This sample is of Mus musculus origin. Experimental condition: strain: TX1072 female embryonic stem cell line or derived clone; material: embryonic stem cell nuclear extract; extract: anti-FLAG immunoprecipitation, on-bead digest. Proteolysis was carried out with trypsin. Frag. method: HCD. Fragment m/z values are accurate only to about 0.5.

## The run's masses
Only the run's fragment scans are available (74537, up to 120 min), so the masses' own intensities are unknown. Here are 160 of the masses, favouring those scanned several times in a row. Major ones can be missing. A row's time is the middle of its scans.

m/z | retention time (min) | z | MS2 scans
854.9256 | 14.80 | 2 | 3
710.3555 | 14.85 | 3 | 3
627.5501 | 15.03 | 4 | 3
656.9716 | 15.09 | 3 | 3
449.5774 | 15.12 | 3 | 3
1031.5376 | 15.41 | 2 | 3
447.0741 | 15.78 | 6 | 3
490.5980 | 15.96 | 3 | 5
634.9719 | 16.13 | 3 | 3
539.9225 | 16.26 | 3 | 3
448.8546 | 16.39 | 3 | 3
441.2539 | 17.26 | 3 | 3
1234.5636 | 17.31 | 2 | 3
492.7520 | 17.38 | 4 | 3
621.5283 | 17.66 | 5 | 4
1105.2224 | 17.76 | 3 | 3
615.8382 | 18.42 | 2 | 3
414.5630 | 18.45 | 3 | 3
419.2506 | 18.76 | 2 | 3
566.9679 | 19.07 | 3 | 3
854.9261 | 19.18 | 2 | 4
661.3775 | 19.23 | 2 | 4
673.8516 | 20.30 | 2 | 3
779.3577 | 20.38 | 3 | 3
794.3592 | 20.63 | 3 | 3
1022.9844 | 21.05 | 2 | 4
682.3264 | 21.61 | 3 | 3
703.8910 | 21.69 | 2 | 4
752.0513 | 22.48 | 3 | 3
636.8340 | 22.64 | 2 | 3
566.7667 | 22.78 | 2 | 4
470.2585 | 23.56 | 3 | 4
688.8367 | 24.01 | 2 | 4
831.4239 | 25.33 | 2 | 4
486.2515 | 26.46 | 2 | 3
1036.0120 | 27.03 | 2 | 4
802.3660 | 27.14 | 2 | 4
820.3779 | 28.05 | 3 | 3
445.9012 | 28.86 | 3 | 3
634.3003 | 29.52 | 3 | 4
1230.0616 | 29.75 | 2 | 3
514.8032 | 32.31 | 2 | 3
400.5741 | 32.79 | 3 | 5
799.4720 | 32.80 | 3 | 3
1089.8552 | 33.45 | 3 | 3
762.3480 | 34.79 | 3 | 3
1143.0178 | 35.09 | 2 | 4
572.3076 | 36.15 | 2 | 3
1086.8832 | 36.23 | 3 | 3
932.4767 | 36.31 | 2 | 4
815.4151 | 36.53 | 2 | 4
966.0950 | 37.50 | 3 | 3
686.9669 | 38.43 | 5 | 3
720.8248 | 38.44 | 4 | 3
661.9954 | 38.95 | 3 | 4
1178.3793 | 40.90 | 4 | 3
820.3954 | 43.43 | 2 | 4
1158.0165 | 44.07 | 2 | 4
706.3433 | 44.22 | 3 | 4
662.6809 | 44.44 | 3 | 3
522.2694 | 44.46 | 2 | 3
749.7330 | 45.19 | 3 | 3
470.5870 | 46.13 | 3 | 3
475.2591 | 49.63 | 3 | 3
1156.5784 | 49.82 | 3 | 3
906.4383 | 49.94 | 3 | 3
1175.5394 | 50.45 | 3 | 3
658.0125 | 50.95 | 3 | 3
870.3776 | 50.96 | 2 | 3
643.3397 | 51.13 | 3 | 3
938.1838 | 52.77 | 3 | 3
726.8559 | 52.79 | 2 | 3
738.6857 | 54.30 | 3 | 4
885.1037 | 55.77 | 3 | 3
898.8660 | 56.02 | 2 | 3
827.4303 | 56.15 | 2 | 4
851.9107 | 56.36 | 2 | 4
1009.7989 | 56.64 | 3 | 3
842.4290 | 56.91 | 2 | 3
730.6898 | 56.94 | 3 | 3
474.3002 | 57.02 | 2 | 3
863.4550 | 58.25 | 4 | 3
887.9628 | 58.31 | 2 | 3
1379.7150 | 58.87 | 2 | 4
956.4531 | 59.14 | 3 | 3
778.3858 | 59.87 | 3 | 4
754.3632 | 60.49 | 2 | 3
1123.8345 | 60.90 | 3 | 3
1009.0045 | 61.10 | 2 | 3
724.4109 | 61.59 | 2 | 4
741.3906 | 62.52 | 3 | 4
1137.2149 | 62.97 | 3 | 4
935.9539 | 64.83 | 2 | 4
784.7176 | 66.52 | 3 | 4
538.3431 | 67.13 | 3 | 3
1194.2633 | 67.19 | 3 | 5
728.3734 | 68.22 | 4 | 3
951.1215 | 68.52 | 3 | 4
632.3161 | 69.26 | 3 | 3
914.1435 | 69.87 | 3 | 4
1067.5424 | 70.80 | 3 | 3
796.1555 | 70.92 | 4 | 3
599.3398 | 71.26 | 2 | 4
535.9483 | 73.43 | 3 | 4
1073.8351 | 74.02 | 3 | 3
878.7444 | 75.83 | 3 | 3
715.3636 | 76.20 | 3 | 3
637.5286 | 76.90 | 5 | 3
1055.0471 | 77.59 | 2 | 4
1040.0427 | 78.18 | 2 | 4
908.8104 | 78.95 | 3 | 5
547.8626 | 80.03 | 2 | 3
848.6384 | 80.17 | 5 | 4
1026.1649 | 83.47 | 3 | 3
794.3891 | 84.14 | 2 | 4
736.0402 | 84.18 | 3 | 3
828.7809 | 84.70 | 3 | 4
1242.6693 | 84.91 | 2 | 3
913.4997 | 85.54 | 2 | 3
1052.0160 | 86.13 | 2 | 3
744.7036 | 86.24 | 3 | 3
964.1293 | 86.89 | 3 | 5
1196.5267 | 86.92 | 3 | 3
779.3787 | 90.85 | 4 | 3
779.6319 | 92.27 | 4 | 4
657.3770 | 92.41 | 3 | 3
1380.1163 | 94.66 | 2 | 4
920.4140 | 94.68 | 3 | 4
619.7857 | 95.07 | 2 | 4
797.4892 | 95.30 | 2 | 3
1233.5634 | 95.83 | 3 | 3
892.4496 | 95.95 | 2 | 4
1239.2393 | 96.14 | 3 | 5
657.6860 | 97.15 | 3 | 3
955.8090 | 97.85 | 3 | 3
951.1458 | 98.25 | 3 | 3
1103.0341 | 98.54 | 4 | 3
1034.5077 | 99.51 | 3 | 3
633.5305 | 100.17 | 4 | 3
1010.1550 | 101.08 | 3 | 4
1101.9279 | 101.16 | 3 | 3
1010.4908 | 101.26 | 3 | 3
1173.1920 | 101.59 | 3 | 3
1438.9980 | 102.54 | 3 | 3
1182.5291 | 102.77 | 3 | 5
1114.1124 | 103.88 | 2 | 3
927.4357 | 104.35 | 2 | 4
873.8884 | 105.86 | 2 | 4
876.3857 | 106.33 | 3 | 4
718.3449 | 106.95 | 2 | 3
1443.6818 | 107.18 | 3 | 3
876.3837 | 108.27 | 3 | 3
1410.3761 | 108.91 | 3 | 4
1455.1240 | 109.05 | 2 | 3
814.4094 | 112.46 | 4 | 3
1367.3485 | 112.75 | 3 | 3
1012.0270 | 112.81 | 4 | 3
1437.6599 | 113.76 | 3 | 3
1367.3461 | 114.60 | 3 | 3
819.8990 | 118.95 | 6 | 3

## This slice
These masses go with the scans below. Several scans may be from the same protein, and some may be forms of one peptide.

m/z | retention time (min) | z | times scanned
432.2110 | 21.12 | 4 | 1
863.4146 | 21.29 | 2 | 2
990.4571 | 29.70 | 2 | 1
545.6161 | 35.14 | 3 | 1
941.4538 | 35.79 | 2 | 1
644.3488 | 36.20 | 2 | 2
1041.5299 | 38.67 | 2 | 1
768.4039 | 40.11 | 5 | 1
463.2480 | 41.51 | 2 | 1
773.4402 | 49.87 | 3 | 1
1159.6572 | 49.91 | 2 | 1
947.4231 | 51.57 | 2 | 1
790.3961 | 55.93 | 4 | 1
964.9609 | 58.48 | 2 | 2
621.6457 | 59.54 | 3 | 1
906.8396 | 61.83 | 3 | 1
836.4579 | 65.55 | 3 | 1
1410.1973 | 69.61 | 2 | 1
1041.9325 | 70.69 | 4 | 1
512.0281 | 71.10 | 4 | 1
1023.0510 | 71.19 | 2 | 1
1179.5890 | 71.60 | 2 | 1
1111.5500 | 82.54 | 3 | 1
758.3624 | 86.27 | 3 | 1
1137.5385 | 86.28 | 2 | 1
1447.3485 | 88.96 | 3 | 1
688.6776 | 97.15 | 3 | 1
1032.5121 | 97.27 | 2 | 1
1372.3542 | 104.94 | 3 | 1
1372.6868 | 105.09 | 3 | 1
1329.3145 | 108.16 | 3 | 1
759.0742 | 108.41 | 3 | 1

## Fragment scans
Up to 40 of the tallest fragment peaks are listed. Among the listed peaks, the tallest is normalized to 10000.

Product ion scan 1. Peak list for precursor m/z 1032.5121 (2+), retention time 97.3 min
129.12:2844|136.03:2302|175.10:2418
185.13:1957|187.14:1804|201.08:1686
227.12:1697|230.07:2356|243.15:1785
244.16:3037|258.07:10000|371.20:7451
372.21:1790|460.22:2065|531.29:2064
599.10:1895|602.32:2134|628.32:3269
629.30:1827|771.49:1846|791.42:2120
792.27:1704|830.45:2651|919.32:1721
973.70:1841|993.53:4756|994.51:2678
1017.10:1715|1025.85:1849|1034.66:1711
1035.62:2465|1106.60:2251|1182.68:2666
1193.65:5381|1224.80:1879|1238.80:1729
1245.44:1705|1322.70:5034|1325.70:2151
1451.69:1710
Putative peptide: AWLLEEESLYDLAASEPK
ID confidence: very strong
From: PDZ domain-containing protein 4 (Pdzd4, Q9QY39)
Ion assignments:
y1-H2O	129.12
immonium Y	136.03
y2-NH3	227.12
a2	230.07
y2	244.16
b2	258.07
b3	371.20
b3+i	372.21
y4	460.22
y5	531.29
y6	602.32
y8	830.45
y9	993.53
y9+i	994.51
y10	1106.60
y11	1193.65
y12	1322.70
y13	1451.69

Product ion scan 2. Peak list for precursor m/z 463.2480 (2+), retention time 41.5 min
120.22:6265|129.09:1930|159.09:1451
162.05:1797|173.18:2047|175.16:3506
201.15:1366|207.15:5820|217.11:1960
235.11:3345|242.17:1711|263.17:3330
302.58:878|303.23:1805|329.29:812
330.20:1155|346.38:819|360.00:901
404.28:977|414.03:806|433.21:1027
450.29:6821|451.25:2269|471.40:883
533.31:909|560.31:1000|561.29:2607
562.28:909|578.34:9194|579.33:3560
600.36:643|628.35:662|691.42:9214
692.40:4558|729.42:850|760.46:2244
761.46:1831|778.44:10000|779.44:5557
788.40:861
Putative peptide: FSLQFQR
ID confidence: very strong
From: Mitogen-activated protein kinase kinase kinase 1 (Map3k1, P53349)
Ion assignments:
y1	175.16
a2	207.15
b2-H2O	217.11
b2	235.11
y2	303.23
b3-H2O	330.20
y5^2	346.38
y3-NH3	433.21
y3	450.29
y3+i	451.25
y4-H2O	560.31
y4-NH3	561.29
y4-NH3+i	562.28
y4	578.34
y4+i	579.33
y5	691.42
y5+i	692.40
y6-H2O	760.46
y6	778.44
y6+i	779.44

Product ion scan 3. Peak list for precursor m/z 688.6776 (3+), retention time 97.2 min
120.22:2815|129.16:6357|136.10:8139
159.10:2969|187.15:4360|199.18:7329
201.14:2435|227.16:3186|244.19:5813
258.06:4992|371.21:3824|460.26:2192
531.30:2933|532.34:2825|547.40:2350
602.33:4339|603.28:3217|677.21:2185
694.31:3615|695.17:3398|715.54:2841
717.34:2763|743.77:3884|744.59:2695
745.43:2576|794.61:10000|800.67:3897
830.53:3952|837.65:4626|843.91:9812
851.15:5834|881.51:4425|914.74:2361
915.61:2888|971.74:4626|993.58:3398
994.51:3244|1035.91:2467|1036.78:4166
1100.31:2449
The same neutral mass as scan 1, at another charge and at about the same time. Shared peaks include scan 1's b2, b3, y2, y4, y5, y6, y8 and y9.
Putative peptide: AWLLEEESLYDLAASEPK
ID confidence: very strong
From: PDZ domain-containing protein 4 (Pdzd4, Q9QY39)
Ion assignments:
y1-H2O	129.16
immonium Y	136.10
immonium W	159.10
y3^2	187.15
y2	244.19
b2	258.06
b3	371.21
y4	460.26
y5	531.30
y6	602.33
y7	715.54
y13-H2O^2	717.34
y8	830.53
b15-H2O^2	837.65
y9	993.58

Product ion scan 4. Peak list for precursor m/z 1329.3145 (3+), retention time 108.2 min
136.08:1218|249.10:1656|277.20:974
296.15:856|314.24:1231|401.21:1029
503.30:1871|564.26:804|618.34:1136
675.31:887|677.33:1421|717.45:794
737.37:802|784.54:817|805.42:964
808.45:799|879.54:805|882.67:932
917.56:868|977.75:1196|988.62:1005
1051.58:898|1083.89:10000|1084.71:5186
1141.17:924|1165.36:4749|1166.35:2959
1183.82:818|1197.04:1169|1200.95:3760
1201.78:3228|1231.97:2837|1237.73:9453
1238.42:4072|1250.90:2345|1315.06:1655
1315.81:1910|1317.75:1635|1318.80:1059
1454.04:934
Putative peptide: LYPSESYLQNYEVAYPDCSPVHLISEASLVDLNTR
ID confidence: strong
From: Mitochondrial amidoxime reducing component 2 (Mtarc2, Q922Q1)
Ion assignments:
immonium Y	136.08
a2	249.10
b2	277.20
y4	503.30
y5	618.34
b6	677.33
y6	717.45
y14^2	784.54
y16^2	882.67
y8	917.56
y18^2	977.75
y9	988.62
y20^2	1083.89
y21^2	1165.36
y22^2	1200.95
y33^3	1237.73
y24^2	1315.06
y12	1317.75
y12+i	1318.80

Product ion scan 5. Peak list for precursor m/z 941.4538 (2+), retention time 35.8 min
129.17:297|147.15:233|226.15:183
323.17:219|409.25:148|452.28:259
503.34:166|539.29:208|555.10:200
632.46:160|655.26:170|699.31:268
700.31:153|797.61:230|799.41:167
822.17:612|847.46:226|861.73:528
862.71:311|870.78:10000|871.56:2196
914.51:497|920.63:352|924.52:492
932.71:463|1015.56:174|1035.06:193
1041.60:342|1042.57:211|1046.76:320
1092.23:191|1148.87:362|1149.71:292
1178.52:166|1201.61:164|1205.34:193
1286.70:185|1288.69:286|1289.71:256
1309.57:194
Putative peptide: AAPPQESGCPAQLEEQVK
ID confidence: strong
From: Probable ATP-dependent RNA helicase DDX20 (Ddx20, Q9JJY4)
Ion assignments:
y1-H2O	129.17
y1	147.15
y4	503.34
y15^2	822.17
y16^2	870.78
b10-H2O	920.63
p-H2O^2	932.71
y9	1041.60
y9+i	1042.57
y12	1288.69
y12+i	1289.71

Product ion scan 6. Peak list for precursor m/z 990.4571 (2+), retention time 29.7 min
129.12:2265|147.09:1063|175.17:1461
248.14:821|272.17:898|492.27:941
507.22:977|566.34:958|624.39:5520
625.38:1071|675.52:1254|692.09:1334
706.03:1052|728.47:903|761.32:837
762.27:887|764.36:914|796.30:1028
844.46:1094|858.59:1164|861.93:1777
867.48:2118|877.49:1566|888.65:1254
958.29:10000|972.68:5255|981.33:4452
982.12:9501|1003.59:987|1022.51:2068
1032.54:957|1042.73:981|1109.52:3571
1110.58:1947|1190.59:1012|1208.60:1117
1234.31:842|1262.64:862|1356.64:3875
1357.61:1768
Putative peptide: RAPSPDGFSPYSPEETSR
ID confidence: strong
From: Mitogen-activated protein kinase kinase kinase 1 (Map3k1, P53349)
Ion assignments:
a1	129.12
y1	175.17
y4 or b5-NH3	492.27
b6	624.39
b6+i	625.38
p-H2O^2	981.33
b12	1262.64
y12	1356.64
y12+i	1357.61

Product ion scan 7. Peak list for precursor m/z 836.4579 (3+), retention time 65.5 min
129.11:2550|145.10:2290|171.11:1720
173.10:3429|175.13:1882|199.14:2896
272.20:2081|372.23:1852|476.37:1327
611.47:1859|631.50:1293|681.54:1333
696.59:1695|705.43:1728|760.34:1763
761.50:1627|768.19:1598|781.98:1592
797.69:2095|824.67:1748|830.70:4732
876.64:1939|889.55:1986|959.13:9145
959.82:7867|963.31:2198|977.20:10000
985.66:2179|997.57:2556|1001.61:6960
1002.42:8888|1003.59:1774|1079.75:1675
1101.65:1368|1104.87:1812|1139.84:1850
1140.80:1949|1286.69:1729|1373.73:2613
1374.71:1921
Putative peptide: ARPQASLTATHSSTLAEEVVGLLR
ID confidence: strong
From: E3 ubiquitin-protein ligase HERC2 (Herc2, Q4U2R1)
Ion assignments:
y1	175.13
b12^2 or b6	611.47
b14^2	705.43
b16^2 or y15-H2O^2	797.69
p-H2O^3	830.70
y9	985.66
b10	997.57
b22-H2O^2	1101.65
y22^2	1140.80
y12	1286.69
y13	1373.73
y13+i	1374.71

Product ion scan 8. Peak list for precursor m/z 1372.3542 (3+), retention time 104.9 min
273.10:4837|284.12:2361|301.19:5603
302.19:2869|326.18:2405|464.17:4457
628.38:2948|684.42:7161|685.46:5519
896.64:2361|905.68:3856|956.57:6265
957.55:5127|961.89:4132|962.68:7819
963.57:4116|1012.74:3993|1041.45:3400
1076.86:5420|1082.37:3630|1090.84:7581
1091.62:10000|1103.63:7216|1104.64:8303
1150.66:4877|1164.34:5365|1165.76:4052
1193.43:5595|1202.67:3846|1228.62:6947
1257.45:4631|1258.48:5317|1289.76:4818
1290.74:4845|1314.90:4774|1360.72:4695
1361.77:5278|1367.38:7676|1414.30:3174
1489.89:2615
Putative peptide: NWYQGDNHNKPMNPLITGVFGATAGAASVFGNTPLDVIK
ID confidence: strong
From: Tricarboxylate transport protein, mitochondrial (Slc25a1, Q8JZU2)
Ion assignments:
a2	273.10
b2-NH3	284.12
b2	301.19
b3	464.17
y6	684.42
b15-H2O^2	896.64
b15^2	905.68
y9	956.57
b16^2	961.89
b17^2	1012.74
b18^2	1041.45
b19^2	1090.84
y10	1103.63
b20^2	1164.34
y11	1202.67
b10	1257.45
y26^2	1258.48
y12	1289.76
y12+i	1290.74
y13	1360.72

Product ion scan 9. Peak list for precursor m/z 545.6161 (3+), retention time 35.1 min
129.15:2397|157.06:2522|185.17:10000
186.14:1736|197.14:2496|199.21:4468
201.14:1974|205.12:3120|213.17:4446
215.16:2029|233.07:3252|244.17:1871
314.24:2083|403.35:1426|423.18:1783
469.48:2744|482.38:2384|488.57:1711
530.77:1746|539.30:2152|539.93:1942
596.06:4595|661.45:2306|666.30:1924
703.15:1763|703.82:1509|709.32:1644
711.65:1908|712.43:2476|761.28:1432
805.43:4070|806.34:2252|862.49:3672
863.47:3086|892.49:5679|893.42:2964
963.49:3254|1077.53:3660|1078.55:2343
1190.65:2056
Putative peptide: LVTMLNASGSTHFTR
ID confidence: very strong
From: Mitogen-activated protein kinase kinase kinase 1 (Map3k1, P53349)
Ion assignments:
y1-H2O	157.06
a2	185.17
b2	213.17
b3	314.24
y7^2	403.35
y3	423.18
y9^2	482.38
y10^2	539.30
y11^2	596.06
y5 or y12^2	661.45
y14^2	761.28
y7	805.43
y7+i	806.34
y8	892.49
y8+i	893.42
y9	963.49
y10	1077.53
y10+i	1078.55
y11	1190.65

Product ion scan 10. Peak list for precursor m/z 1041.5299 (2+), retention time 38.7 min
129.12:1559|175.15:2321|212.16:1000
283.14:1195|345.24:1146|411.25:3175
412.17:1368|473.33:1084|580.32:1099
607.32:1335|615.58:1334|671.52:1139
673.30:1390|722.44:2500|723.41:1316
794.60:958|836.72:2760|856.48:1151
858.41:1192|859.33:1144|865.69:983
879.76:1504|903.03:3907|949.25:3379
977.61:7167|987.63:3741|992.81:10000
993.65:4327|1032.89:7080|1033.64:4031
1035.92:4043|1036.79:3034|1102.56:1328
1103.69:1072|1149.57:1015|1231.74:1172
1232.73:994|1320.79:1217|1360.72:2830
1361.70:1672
Putative peptide: KGGPAPVDEEDSGGLTVQGLR
ID confidence: very strong
From: E3 ubiquitin-protein ligase ZNF598 (Znf598, Q80YR4)
Ion assignments:
y1	175.15
y3	345.24
b5	411.25
y4	473.33
b7	607.32
y6	673.30
b8	722.44
b8+i	723.41
y16^2	836.72
y19^2	949.25
y20^2	977.61
y10	987.63
p-H2O^2	1032.89
y11	1102.56
y11+i	1103.69
y12	1231.74
y12+i	1232.73
y13	1360.72
y13+i	1361.70

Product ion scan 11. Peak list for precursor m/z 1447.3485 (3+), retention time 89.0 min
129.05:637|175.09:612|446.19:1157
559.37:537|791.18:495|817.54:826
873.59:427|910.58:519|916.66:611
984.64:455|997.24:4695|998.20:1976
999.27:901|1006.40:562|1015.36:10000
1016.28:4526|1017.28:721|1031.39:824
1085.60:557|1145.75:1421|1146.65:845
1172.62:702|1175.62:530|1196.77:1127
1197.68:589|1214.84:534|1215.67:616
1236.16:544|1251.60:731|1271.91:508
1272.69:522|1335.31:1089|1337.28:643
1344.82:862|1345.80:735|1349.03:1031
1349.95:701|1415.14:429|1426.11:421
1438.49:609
Putative peptide: KNPSNQSSLESDSNYPSISTSEIGDTEDALQQVEEIGIEK as its M+1 isotope
ID confidence: weak
From: Unconventional myosin-Vb (Myo5b, P21271), if the peptide is right
Ion assignments:
y1-H2O	129.05
y4	446.19
y5	559.37
y7	817.54
y8	916.66
b10	1085.60
y25^2	1344.82

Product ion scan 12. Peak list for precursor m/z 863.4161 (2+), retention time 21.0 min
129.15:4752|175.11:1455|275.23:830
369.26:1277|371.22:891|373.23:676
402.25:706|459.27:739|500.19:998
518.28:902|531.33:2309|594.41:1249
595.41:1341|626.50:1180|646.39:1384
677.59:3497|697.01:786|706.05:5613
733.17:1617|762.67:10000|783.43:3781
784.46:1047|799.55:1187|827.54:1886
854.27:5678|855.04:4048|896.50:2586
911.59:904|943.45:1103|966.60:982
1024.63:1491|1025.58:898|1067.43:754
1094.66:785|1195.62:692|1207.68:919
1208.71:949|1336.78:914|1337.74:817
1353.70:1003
Putative peptide: SDLGPCEKIHDENLR
ID confidence: very strong
From: Luc7-like protein 3 (Luc7l3, Q5SUF2)
Ion assignments:
y1 or a2	175.11
b4	373.23
y3	402.25
y4	531.33
y5	646.39
y11^2	677.59
y12-H2O^2	697.01
y12^2	706.05
y13^2	762.67
y6	783.43
y6+i	784.46
p-H2O^2	854.27
y7	896.50
b9	943.45
y8	1024.63
y8+i	1025.58
b11	1195.62
y11	1353.70

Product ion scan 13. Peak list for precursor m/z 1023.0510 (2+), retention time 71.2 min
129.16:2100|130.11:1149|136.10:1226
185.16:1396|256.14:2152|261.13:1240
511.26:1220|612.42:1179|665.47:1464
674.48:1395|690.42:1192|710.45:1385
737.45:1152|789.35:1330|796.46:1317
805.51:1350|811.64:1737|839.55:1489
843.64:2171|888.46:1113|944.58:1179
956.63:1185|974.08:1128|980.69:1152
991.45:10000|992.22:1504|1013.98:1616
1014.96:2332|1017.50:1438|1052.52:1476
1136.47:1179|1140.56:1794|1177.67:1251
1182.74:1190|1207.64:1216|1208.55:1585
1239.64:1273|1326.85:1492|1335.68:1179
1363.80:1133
Putative peptide: FLVHNVKELEVLLM(ox)CNK
ID confidence: strong
From: Large ribosomal subunit protein eL32 (Rpl32, P62911)
Ion assignments:
y1-H2O	129.16
y2 or b2	261.13
y4	511.26
b6	710.45
y6	737.45
y14^2	843.64
p-H2O^2	1013.98
y10	1207.64
y11	1335.68

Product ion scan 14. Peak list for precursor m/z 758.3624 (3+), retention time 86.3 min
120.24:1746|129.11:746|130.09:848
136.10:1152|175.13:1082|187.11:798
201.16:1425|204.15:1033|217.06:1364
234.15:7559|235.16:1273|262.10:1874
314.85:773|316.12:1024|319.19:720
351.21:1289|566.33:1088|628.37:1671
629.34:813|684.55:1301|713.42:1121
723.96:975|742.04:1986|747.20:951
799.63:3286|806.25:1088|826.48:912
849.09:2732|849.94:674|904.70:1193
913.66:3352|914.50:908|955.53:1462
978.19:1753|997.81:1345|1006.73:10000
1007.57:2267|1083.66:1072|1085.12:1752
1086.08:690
Putative peptide: NFGEEVDDGNLKELFSQFGK
ID confidence: very strong
From: a variant or close relative of Polyadenylate-binding protein 1 (Pabpc1, P29341)
Ion assignments:
immonium F	120.24
y1-H2O	129.11
y1-NH3	130.09
y2-NH3	187.11
y2	204.15
a2	234.15
b2	262.10
b3	319.19
y3	351.21
y5	566.33
y12^2	684.55
y6	713.42
y13^2	742.04
y14^2	799.63
y7	826.48
y15^2	849.09
y16-H2O^2	904.70
y16^2	913.66
y8	955.53
y17^2	978.19
y18^2	1006.73
y9	1083.66

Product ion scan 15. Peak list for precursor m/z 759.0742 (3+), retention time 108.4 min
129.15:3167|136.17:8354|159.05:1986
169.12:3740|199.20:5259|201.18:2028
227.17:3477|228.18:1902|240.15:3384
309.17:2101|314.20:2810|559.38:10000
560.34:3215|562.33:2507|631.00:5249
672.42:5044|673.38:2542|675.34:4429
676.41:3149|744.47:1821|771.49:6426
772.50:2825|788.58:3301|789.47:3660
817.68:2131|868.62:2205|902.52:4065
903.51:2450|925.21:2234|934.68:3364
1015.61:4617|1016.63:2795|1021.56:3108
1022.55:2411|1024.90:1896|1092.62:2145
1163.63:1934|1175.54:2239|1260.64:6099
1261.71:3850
Putative peptide: no peptide assigned

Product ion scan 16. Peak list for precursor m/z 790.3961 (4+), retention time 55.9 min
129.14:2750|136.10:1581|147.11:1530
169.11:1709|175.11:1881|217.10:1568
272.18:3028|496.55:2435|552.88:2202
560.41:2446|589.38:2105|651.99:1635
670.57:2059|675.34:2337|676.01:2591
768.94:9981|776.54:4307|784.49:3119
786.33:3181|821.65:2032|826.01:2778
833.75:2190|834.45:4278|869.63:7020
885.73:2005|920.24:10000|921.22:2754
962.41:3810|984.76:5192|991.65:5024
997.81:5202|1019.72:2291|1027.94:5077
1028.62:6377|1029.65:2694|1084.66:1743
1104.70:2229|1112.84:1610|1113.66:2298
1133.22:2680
Putative peptide: APAIRPGGTLGLSETADSDTRLFQDSTEPR
ID confidence: very strong
From: 182 kDa tankyrase-1-binding protein (Tnks1bp1, P58871)
Ion assignments:
b2	169.11
y1	175.11
y2	272.18
b11^2	496.55
b12^2	552.88
y5	589.38
y11^2	675.34
b23^3 or y13^2	776.54
b9	821.65
y15^2	869.63
y16^2 or b27^3	920.24
y17^2	984.76
b11	991.65
y28^3	997.81
y18^2	1027.94
y19^2	1084.66
b12	1104.70
y20^2	1112.84

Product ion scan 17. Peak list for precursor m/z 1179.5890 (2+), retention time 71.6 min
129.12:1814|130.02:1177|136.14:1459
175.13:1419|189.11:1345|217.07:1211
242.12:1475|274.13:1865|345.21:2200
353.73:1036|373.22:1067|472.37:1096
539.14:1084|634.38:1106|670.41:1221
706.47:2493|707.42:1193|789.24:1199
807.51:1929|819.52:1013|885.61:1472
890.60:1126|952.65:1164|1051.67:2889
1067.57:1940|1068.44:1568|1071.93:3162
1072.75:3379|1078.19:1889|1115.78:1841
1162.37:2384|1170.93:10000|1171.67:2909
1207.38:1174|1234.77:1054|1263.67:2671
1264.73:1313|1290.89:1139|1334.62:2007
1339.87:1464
Putative peptide: QYYTLLNQAPDMLHRFYGK
ID confidence: very strong
From: Ras GTPase-activating protein-binding protein 1 (G3bp1, P97855)
Ion assignments:
y1-H2O	129.12
immonium Y	136.14
b2-H2O	274.13
b4-NH3	539.14
y5	670.41
y6	807.51
y16^2	952.65
y8	1051.67
a9	1067.57
b17^2	1078.19
y18^2	1115.78
p-H2O^2	1170.93
y10	1263.67
y10+i	1264.73
y11	1334.62

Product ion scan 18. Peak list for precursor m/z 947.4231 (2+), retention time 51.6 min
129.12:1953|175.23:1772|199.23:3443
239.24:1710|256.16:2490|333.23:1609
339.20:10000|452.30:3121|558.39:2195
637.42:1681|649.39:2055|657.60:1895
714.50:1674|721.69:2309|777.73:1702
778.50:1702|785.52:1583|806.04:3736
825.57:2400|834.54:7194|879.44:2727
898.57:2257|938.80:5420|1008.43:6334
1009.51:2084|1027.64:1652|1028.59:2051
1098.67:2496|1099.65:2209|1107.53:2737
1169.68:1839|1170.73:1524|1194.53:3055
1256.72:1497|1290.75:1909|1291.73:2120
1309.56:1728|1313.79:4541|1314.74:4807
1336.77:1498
Putative peptide: LIGPTCDSVEDDMNASAR
ID confidence: very strong
From: E3 ubiquitin-protein ligase HERC2 (Herc2, Q4U2R1)
Ion assignments:
y1	175.23
a2	199.23
a3	256.16
y3	333.23
y6	649.39
y15^2	806.04
y16-H2O^2	825.57
y16^2	834.54
y8	879.44
p-H2O^2	938.80
y9	1008.43
y9+i	1009.51
y10	1107.53
y11	1194.53
y12	1309.56

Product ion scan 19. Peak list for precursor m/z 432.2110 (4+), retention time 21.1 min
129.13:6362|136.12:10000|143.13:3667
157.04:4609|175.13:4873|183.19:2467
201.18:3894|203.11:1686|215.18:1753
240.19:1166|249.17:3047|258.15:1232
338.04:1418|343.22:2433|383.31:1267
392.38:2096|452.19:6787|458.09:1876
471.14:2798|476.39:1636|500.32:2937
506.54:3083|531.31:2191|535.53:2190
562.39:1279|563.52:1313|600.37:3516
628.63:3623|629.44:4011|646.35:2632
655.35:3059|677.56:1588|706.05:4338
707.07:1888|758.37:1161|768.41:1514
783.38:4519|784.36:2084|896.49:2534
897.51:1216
Same neutral mass as scan 12, at another charge and at about the same time. Shared peaks include scan 12's y4, y5, y6, y7, y11^2 and y12^2.
Putative peptide: SDLGPCEKIHDENLR
ID confidence: very strong
From: Luc7-like protein 3 (Luc7l3, Q5SUF2)
Ion assignments:
y1-H2O	157.04
y1	175.13
b2	203.11
y6^2	392.38
y11^3 or b5-H2O	452.19
y12^3	471.14
y4	531.31
y10^2	628.63
y5	646.35
y11^2	677.56
y12^2	706.05
y6	783.38
y6+i	784.36
y7	896.49
y7+i	897.51

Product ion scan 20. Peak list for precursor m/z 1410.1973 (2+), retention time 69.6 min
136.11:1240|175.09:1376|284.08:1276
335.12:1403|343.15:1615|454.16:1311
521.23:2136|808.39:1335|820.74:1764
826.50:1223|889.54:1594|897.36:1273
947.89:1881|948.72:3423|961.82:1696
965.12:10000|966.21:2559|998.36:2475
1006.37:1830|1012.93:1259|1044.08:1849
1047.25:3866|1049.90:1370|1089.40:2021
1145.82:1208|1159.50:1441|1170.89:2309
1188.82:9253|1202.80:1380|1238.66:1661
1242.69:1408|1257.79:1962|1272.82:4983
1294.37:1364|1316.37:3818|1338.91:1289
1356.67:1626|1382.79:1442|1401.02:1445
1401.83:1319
Putative peptide: STSPAPADVAPAQEDLRTFSWASVTSK
ID confidence: strong
From: Ras GTPase-activating protein-binding protein 1 (G3bp1, P97855)
Ion assignments:
y3	335.12
y5	521.23
b9-H2O	808.39
b9	826.50
b10	897.36
y19^2	1047.25
y22^2	1188.82
y24^2	1272.82
y25^2	1316.37
y12	1382.79
p-H2O^2	1401.02

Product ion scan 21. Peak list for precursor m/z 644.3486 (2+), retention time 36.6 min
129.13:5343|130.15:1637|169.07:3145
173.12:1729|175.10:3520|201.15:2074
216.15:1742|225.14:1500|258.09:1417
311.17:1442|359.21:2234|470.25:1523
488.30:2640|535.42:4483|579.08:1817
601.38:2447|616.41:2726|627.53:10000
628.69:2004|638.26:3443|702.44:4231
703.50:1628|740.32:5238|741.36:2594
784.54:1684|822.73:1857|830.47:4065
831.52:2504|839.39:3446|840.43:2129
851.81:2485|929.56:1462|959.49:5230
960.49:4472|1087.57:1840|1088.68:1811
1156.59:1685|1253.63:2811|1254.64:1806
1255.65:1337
Putative peptide: LSQEQTLEALR
ID confidence: very strong
From: PDZ domain-containing protein 4 (Pdzd4, Q9QY39)
Ion assignments:
a2	173.12
y1	175.10
b2	201.15
b3-H2O	311.17
y3	359.21
y4-H2O	470.25
y4	488.30
y9-H2O^2	535.42
y5	601.38
y6	702.44
y6+i	703.50
y7	830.47
y7+i	831.52
b8	929.56
y8	959.49
y9	1087.57
y10-H2O	1156.59

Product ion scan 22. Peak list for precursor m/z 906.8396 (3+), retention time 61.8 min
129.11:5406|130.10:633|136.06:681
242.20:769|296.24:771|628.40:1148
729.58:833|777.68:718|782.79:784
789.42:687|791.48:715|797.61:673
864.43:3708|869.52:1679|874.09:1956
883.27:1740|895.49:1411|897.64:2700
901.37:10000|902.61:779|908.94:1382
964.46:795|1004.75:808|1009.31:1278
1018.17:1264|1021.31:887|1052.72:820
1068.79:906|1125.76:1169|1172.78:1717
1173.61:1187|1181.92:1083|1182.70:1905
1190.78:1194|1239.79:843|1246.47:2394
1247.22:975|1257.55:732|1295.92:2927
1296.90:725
Putative peptide: no confident match

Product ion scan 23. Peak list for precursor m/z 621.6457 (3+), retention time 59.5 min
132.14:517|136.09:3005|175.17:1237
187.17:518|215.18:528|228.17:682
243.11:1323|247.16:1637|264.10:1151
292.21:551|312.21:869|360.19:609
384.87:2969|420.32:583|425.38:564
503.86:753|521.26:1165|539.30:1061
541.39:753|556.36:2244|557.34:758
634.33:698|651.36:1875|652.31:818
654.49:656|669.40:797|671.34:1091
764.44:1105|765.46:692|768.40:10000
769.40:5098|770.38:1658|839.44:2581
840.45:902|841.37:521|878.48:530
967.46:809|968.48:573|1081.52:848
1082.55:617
Against scan 17, this peptide measures about 495.25 Da lighter. Shifted by that mass: that scan's y5 to 175.17 (y1 here), y6 to 312.21 (y2 here), y8 to 556.36 (y4 here), y10 to 768.40 (y6 here), y11 to 839.44 (y7 here).
Putative peptide: QYYTLLNQAPDMLHR
ID confidence: very strong
From: Ras GTPase-activating protein-binding protein 1 (G3bp1, P97855)
Ion assignments:
immonium Y	136.09
y1	175.17
b3^2	228.17
a2	264.10
b2	292.21
y2	312.21
y6^2	384.87
y7^2	420.32
y3	425.38
b8-H2O^2	503.86
y9^2	541.39
y4	556.36
y4+i	557.34
b5-H2O	651.36
b5	669.40
y5	671.34
b6-H2O	764.44
y6	768.40
y6+i	769.40
y7	839.44
y7+i	840.45
b7-H2O	878.48
y8	967.46
y8+i	968.48
y9	1081.52
y9+i	1082.55

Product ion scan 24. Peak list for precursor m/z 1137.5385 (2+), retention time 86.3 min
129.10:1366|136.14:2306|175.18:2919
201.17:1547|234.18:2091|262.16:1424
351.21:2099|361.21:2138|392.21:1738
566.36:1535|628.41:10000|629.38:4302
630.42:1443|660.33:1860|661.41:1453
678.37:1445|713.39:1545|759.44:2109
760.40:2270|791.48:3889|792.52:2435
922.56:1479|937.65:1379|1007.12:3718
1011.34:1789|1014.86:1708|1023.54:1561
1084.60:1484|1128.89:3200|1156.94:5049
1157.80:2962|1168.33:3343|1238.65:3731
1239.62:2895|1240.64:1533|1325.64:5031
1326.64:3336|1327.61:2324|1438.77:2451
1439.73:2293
Putative peptide: NFGEEVDDGNLKELFSQFGK as its M+1 isotope
ID confidence: very weak
Also possible: DLYANTVLSGGTTMYPDIADR as its M+1 isotope, very weak
From: a variant or close relative of Polyadenylate-binding protein 1 (Pabpc1, P29341), if the peptide is right
Ion assignments (top candidate):
y1-H2O	129.10
a2	234.18
b2	262.16
y3	351.21
y5	566.36
y6	713.39
b7	791.48
b7+i	792.52
p-NH3^2	1128.89

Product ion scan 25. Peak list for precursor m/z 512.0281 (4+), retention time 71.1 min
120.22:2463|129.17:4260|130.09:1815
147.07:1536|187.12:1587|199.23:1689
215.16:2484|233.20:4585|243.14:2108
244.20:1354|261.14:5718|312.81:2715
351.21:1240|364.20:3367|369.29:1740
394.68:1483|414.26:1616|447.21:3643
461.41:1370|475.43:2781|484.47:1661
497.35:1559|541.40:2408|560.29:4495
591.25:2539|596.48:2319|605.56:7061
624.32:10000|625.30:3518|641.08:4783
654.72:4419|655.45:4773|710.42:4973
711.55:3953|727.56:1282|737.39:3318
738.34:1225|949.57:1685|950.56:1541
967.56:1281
Putative peptide: FLVHNVKELEVLLM(ox)CNK
ID confidence: very strong
From: Large ribosomal subunit protein eL32 (Rpl32, P62911)
Ion assignments:
y1-H2O	129.17
y1	147.07
a2	233.20
b2-H2O or y2-H2O	243.14
y2 or b2	261.14
y5^2	312.81
y3	364.20
y6^2	369.29
b8-H2O^2	475.43
b8^2	484.47
b4	497.35
b10-H2O^2	596.48
b10^2	605.56
y5	624.32
y5+i	625.30
b11^2	654.72
b6	710.42
y6	737.39
y6+i	738.34
y16^2 or b8-H2O	949.57
b8	967.56

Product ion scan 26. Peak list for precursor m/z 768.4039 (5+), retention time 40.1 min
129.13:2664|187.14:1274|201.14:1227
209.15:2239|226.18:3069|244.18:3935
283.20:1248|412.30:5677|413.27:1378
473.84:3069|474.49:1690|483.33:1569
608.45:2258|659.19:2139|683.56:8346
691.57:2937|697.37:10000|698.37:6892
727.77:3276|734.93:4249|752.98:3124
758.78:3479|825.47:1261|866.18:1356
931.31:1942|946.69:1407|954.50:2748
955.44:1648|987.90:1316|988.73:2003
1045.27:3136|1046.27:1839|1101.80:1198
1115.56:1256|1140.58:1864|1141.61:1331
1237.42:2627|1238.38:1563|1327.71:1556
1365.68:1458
Putative peptide: RGPVVVKPIPIKGDGSEMNNLAAEPQGEGQAGSAAPAPK
ID confidence: strong
From: a variant or close relative of Mitogen-activated protein kinase kinase kinase 1 (Map3k1, P53349)
Ion assignments:
a1 or y1-H2O	129.13
y2-H2O	226.18
y2	244.18
a3	283.20
y4	412.30
y4+i	413.27
b9^2	473.84
y5	483.33
b6	608.45
b19^3	659.19
y15^2	683.56
b20^3	697.37
y8	698.37
b21^3	734.93
b22^3	758.78
b24^3	825.47
b18^2	931.31
b9	946.69
y11	954.50
y11+i	955.44
b19^2	987.90
b20^2	1045.27
b21^2	1101.80
y13	1140.58
y13+i	1141.61
b24^2	1237.42
y15	1365.68

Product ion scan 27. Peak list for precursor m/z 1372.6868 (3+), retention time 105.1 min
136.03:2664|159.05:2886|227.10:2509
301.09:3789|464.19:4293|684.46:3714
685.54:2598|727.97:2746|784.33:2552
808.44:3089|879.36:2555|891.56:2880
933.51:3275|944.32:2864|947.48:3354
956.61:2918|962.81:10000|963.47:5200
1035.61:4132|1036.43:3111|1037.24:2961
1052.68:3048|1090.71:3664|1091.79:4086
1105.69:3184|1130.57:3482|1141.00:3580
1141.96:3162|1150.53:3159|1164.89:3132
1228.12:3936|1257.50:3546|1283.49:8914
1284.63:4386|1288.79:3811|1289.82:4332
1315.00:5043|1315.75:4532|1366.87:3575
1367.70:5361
Putative peptide: NWYQGDNHNKPMNPLITGVFGATAGAASVFGNTPLDVIK as its M+1 isotope
ID confidence: weak
From: Tricarboxylate transport protein, mitochondrial (Slc25a1, Q8JZU2), if the peptide is right
Ion assignments:
immonium Y	136.03
immonium W	159.05
b2	301.09
b3	464.19
y6	684.46
y9	956.61
b19^2	1090.71
b22^2	1228.12
b10	1257.50
y12	1289.82
y27^2	1315.75

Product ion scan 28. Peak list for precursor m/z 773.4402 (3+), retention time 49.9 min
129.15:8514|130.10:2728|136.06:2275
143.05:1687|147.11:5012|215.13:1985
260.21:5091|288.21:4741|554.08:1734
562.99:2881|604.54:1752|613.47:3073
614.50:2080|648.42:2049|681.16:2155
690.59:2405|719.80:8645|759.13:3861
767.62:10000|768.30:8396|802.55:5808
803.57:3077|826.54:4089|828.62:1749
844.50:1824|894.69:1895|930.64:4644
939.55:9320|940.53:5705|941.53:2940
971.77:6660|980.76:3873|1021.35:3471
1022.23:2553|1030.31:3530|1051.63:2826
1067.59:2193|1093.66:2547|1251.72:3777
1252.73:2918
Putative peptide: EIIREQGLKGTYQGLTATVLK
ID confidence: very strong
From: Tricarboxylate transport protein, mitochondrial (Slc25a1, Q8JZU2)
Ion assignments:
y1-H2O	129.15
immonium Y	136.06
y1	147.11
a2	215.13
y2	260.21
b10-H2O^2 or y16-H2O^3	554.08
b10^2	562.99
b11-H2O^2	604.54
b11^2	613.47
y13^2	690.59
b13^2	759.13
p-H2O^3	767.62
y8	802.55
y8+i	803.57
b7	826.54
b16^2	894.69
y9	930.64
b8	939.55
b8+i	940.53
b18-H2O^2	971.77
b18^2	980.76
b19^2	1030.31
b9	1067.59
y10	1093.66
y12	1251.72
y12+i	1252.73

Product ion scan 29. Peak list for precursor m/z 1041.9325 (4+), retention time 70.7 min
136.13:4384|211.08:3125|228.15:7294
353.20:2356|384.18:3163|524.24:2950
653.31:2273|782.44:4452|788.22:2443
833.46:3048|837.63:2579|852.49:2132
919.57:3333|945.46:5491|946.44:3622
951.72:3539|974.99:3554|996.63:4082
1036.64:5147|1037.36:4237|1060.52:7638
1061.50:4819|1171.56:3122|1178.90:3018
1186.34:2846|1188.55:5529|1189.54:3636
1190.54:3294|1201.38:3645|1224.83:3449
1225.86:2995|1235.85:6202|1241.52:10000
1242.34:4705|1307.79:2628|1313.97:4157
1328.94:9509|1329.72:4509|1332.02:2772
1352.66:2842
Putative peptide: VQSEPQEESWYDCHRETTASFSDTYQDYEEYWR
ID confidence: strong
From: Probable ATP-dependent RNA helicase DDX20 (Ddx20, Q9JJY4)
Ion assignments:
immonium Y	136.13
b2	228.15
y3 or b5-NH3	524.24
y4	653.31
y5	782.44
y6	945.46
y6+i	946.44
y7	1060.52
y7+i	1061.50
b29^3 or y8-NH3	1171.56
y8	1188.55
y8+i	1189.54
y29^3	1241.52

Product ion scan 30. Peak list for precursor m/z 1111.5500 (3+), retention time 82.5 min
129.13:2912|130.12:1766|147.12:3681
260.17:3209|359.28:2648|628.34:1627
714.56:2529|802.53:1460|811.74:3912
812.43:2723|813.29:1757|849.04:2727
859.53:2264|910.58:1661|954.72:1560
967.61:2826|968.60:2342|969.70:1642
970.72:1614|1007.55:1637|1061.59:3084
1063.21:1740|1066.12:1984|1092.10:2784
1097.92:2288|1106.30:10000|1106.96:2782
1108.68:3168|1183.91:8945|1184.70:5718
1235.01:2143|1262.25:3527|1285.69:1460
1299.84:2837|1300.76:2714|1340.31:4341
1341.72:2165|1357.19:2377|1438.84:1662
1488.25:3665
Putative peptide: RSLGYAYVNFQQPADAERALDTMNFDVIK
ID confidence: strong
From: Polyadenylate-binding protein 1 (Pabpc1, P29341)
Ion assignments:
a1 or y1-H2O	129.13
y1	147.12
y2	260.17
y3	359.28
b12^2	714.56
y14^2 or b7	811.74
b8	910.58
y8	967.61
b9-NH3	1007.55
b28^3	1063.21
b21^2	1183.91
b23^2 or b11	1299.84

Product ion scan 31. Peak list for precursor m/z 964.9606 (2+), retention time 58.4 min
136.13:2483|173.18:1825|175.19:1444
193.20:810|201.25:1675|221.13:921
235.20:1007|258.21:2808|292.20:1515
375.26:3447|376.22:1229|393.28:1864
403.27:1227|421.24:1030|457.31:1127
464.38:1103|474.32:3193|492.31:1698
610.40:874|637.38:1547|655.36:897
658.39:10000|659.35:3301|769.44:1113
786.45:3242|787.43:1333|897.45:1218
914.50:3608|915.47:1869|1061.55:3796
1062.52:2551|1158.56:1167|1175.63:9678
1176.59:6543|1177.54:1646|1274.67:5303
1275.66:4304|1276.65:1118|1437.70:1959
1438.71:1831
Putative peptide: SLGYAYVNFQQPADAER
ID confidence: very strong
From: Polyadenylate-binding protein 1 (Pabpc1, P29341)
Ion assignments:
immonium Y	136.13
a2	173.18
y1	175.19
b2	201.25
b3	258.21
y3	375.26
y3+i	376.22
a4	393.28
b4-H2O	403.27
b4	421.24
a5	464.38
b5-H2O	474.32
b5	492.31
b6-H2O	637.38
b6	655.36
y6	658.39
y6+i	659.35
y7-NH3	769.44
y7	786.45
y7+i	787.43
y8-NH3	897.45
y8	914.50
y8+i	915.47
y9	1061.55
y9+i	1062.52
y10-NH3	1158.56
y10	1175.63
y10+i	1176.59
y11	1274.67
y11+i	1275.66
y12	1437.70
y12+i	1438.71

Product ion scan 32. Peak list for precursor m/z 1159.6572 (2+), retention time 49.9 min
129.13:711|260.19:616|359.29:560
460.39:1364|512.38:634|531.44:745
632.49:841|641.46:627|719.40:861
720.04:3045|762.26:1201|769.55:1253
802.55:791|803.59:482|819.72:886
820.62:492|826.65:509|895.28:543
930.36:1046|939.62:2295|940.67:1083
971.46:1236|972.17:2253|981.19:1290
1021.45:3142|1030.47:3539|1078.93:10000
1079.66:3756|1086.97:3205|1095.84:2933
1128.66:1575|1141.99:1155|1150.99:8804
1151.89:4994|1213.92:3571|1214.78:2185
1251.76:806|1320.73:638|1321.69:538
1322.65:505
The same neutral mass as scan 28, in a different charge state and at about the same time. The peaks in common include scan 28's b7, b8, b19^2, y2, y8 and y12.
Putative peptide: EIIREQGLKGTYQGLTATVLK
ID confidence: very strong
From: Tricarboxylate transport protein, mitochondrial (Slc25a1, Q8JZU2)
Ion assignments:
y1-H2O	129.13
y2	260.19
y3	359.29
y4	460.39
b4	512.38
y5	531.44
y6	632.49
b5	641.46
b6	769.55
y8	802.55
y8+i	803.59
b7	826.65
y17-H2O^2	895.28
b17^2	930.36
b8	939.62
b8+i	940.67
b19^2	1030.47
b20^2	1086.97
p-H2O^2	1150.99
y12	1251.76

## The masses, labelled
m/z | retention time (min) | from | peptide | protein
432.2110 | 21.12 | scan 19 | SDLGPCEKIHDENLR | Luc7l3
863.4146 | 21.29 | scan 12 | SDLGPCEKIHDENLR | Luc7l3
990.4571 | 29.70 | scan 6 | RAPSPDGFSPYSPEETSR | Map3k1
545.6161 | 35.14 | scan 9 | LVTMLNASGSTHFTR | Map3k1
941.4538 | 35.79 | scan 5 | AAPPQESGCPAQLEEQVK | Ddx20
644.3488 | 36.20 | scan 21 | LSQEQTLEALR | Pdzd4
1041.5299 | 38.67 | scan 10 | KGGPAPVDEEDSGGLTVQGLR | Znf598
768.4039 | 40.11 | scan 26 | RGPVVVKPIPIKGDGSEMNNLAAEPQGEGQAGSAAPAPK | a variant or close relative of Map3k1
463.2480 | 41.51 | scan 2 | FSLQFQR | Map3k1
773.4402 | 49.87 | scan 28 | EIIREQGLKGTYQGLTATVLK | Slc25a1
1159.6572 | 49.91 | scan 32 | EIIREQGLKGTYQGLTATVLK | Slc25a1
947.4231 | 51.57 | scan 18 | LIGPTCDSVEDDMNASAR | Herc2
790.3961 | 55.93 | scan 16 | APAIRPGGTLGLSETADSDTRLFQDSTEPR | Tnks1bp1
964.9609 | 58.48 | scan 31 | SLGYAYVNFQQPADAER | Pabpc1
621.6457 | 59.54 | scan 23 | QYYTLLNQAPDMLHR | G3bp1
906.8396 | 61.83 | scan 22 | no label | -
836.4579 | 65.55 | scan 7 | ARPQASLTATHSSTLAEEVVGLLR | Herc2
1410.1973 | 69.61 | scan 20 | STSPAPADVAPAQEDLRTFSWASVTSK | G3bp1
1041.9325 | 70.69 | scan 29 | VQSEPQEESWYDCHRETTASFSDTYQDYEEYWR | Ddx20
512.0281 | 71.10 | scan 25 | FLVHNVKELEVLLM(ox)CNK | Rpl32
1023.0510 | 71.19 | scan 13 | FLVHNVKELEVLLM(ox)CNK | Rpl32
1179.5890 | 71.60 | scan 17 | QYYTLLNQAPDMLHRFYGK | G3bp1
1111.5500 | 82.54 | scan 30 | RSLGYAYVNFQQPADAERALDTMNFDVIK | Pabpc1
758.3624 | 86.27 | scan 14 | NFGEEVDDGNLKELFSQFGK | a variant or close relative of Pabpc1
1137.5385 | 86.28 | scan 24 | NFGEEVDDGNLKELFSQFGK as its M+1 isotope (only a guess) | a variant or close relative of Pabpc1, if the peptide is right
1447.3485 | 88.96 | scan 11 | KNPSNQSSLESDSNYPSISTSEIGDTEDALQQVEEIGIEK as its M+1 isotope (uncertain) | Myo5b, if the peptide is right
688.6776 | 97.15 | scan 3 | AWLLEEESLYDLAASEPK | Pdzd4
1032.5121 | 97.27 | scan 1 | AWLLEEESLYDLAASEPK | Pdzd4
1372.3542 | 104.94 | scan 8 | NWYQGDNHNKPMNPLITGVFGATAGAASVFGNTPLDVIK | Slc25a1
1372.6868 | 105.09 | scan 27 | NWYQGDNHNKPMNPLITGVFGATAGAASVFGNTPLDVIK as its M+1 isotope (uncertain) | Slc25a1, if the peptide is right
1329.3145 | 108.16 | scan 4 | LYPSESYLQNYEVAYPDCSPVHLISEASLVDLNTR | Mtarc2
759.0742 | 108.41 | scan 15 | no label | -

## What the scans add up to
- Scans 1, 3 and 21: 2 peptides of PDZ domain-containing protein 4 (Pdzd4, Q9QY39). These scans cover residues 29-39 and 437-454 of its 772 residues.
- Scans 2, 6, 9 and 26: 4 peptides of Mitogen-activated protein kinase kinase kinase 1 (Map3k1, P53349) or of its close relatives.
- Scans 5 and 29: 2 peptides of Probable ATP-dependent RNA helicase DDX20 (Ddx20, Q9JJY4). These scans cover residues 530-547 and 747-779 of its 825 residues.
- Scans 7 and 18: 2 peptides of E3 ubiquitin-protein ligase HERC2 (Herc2, Q4U2R1). These scans cover residues 1821-1838 and 2129-2152 of its 4836 residues.
- Scans 8, 28 and 32: 2 peptides of Tricarboxylate transport protein, mitochondrial (Slc25a1, Q8JZU2). These scans cover residues 170-190 and 207-245 of its 311 residues. Scan 27 may belong here too.
- Scans 14, 30 and 31: 3 peptides of Polyadenylate-binding protein 1 (Pabpc1, P29341) or of its close relatives. Scan 24 may belong here too.
- Scans 17, 20 and 23: 3 peptides of Ras GTPase-activating protein-binding protein 1 (G3bp1, P97855). These scans cover residues 18-36 and 229-255 of its 465 residues.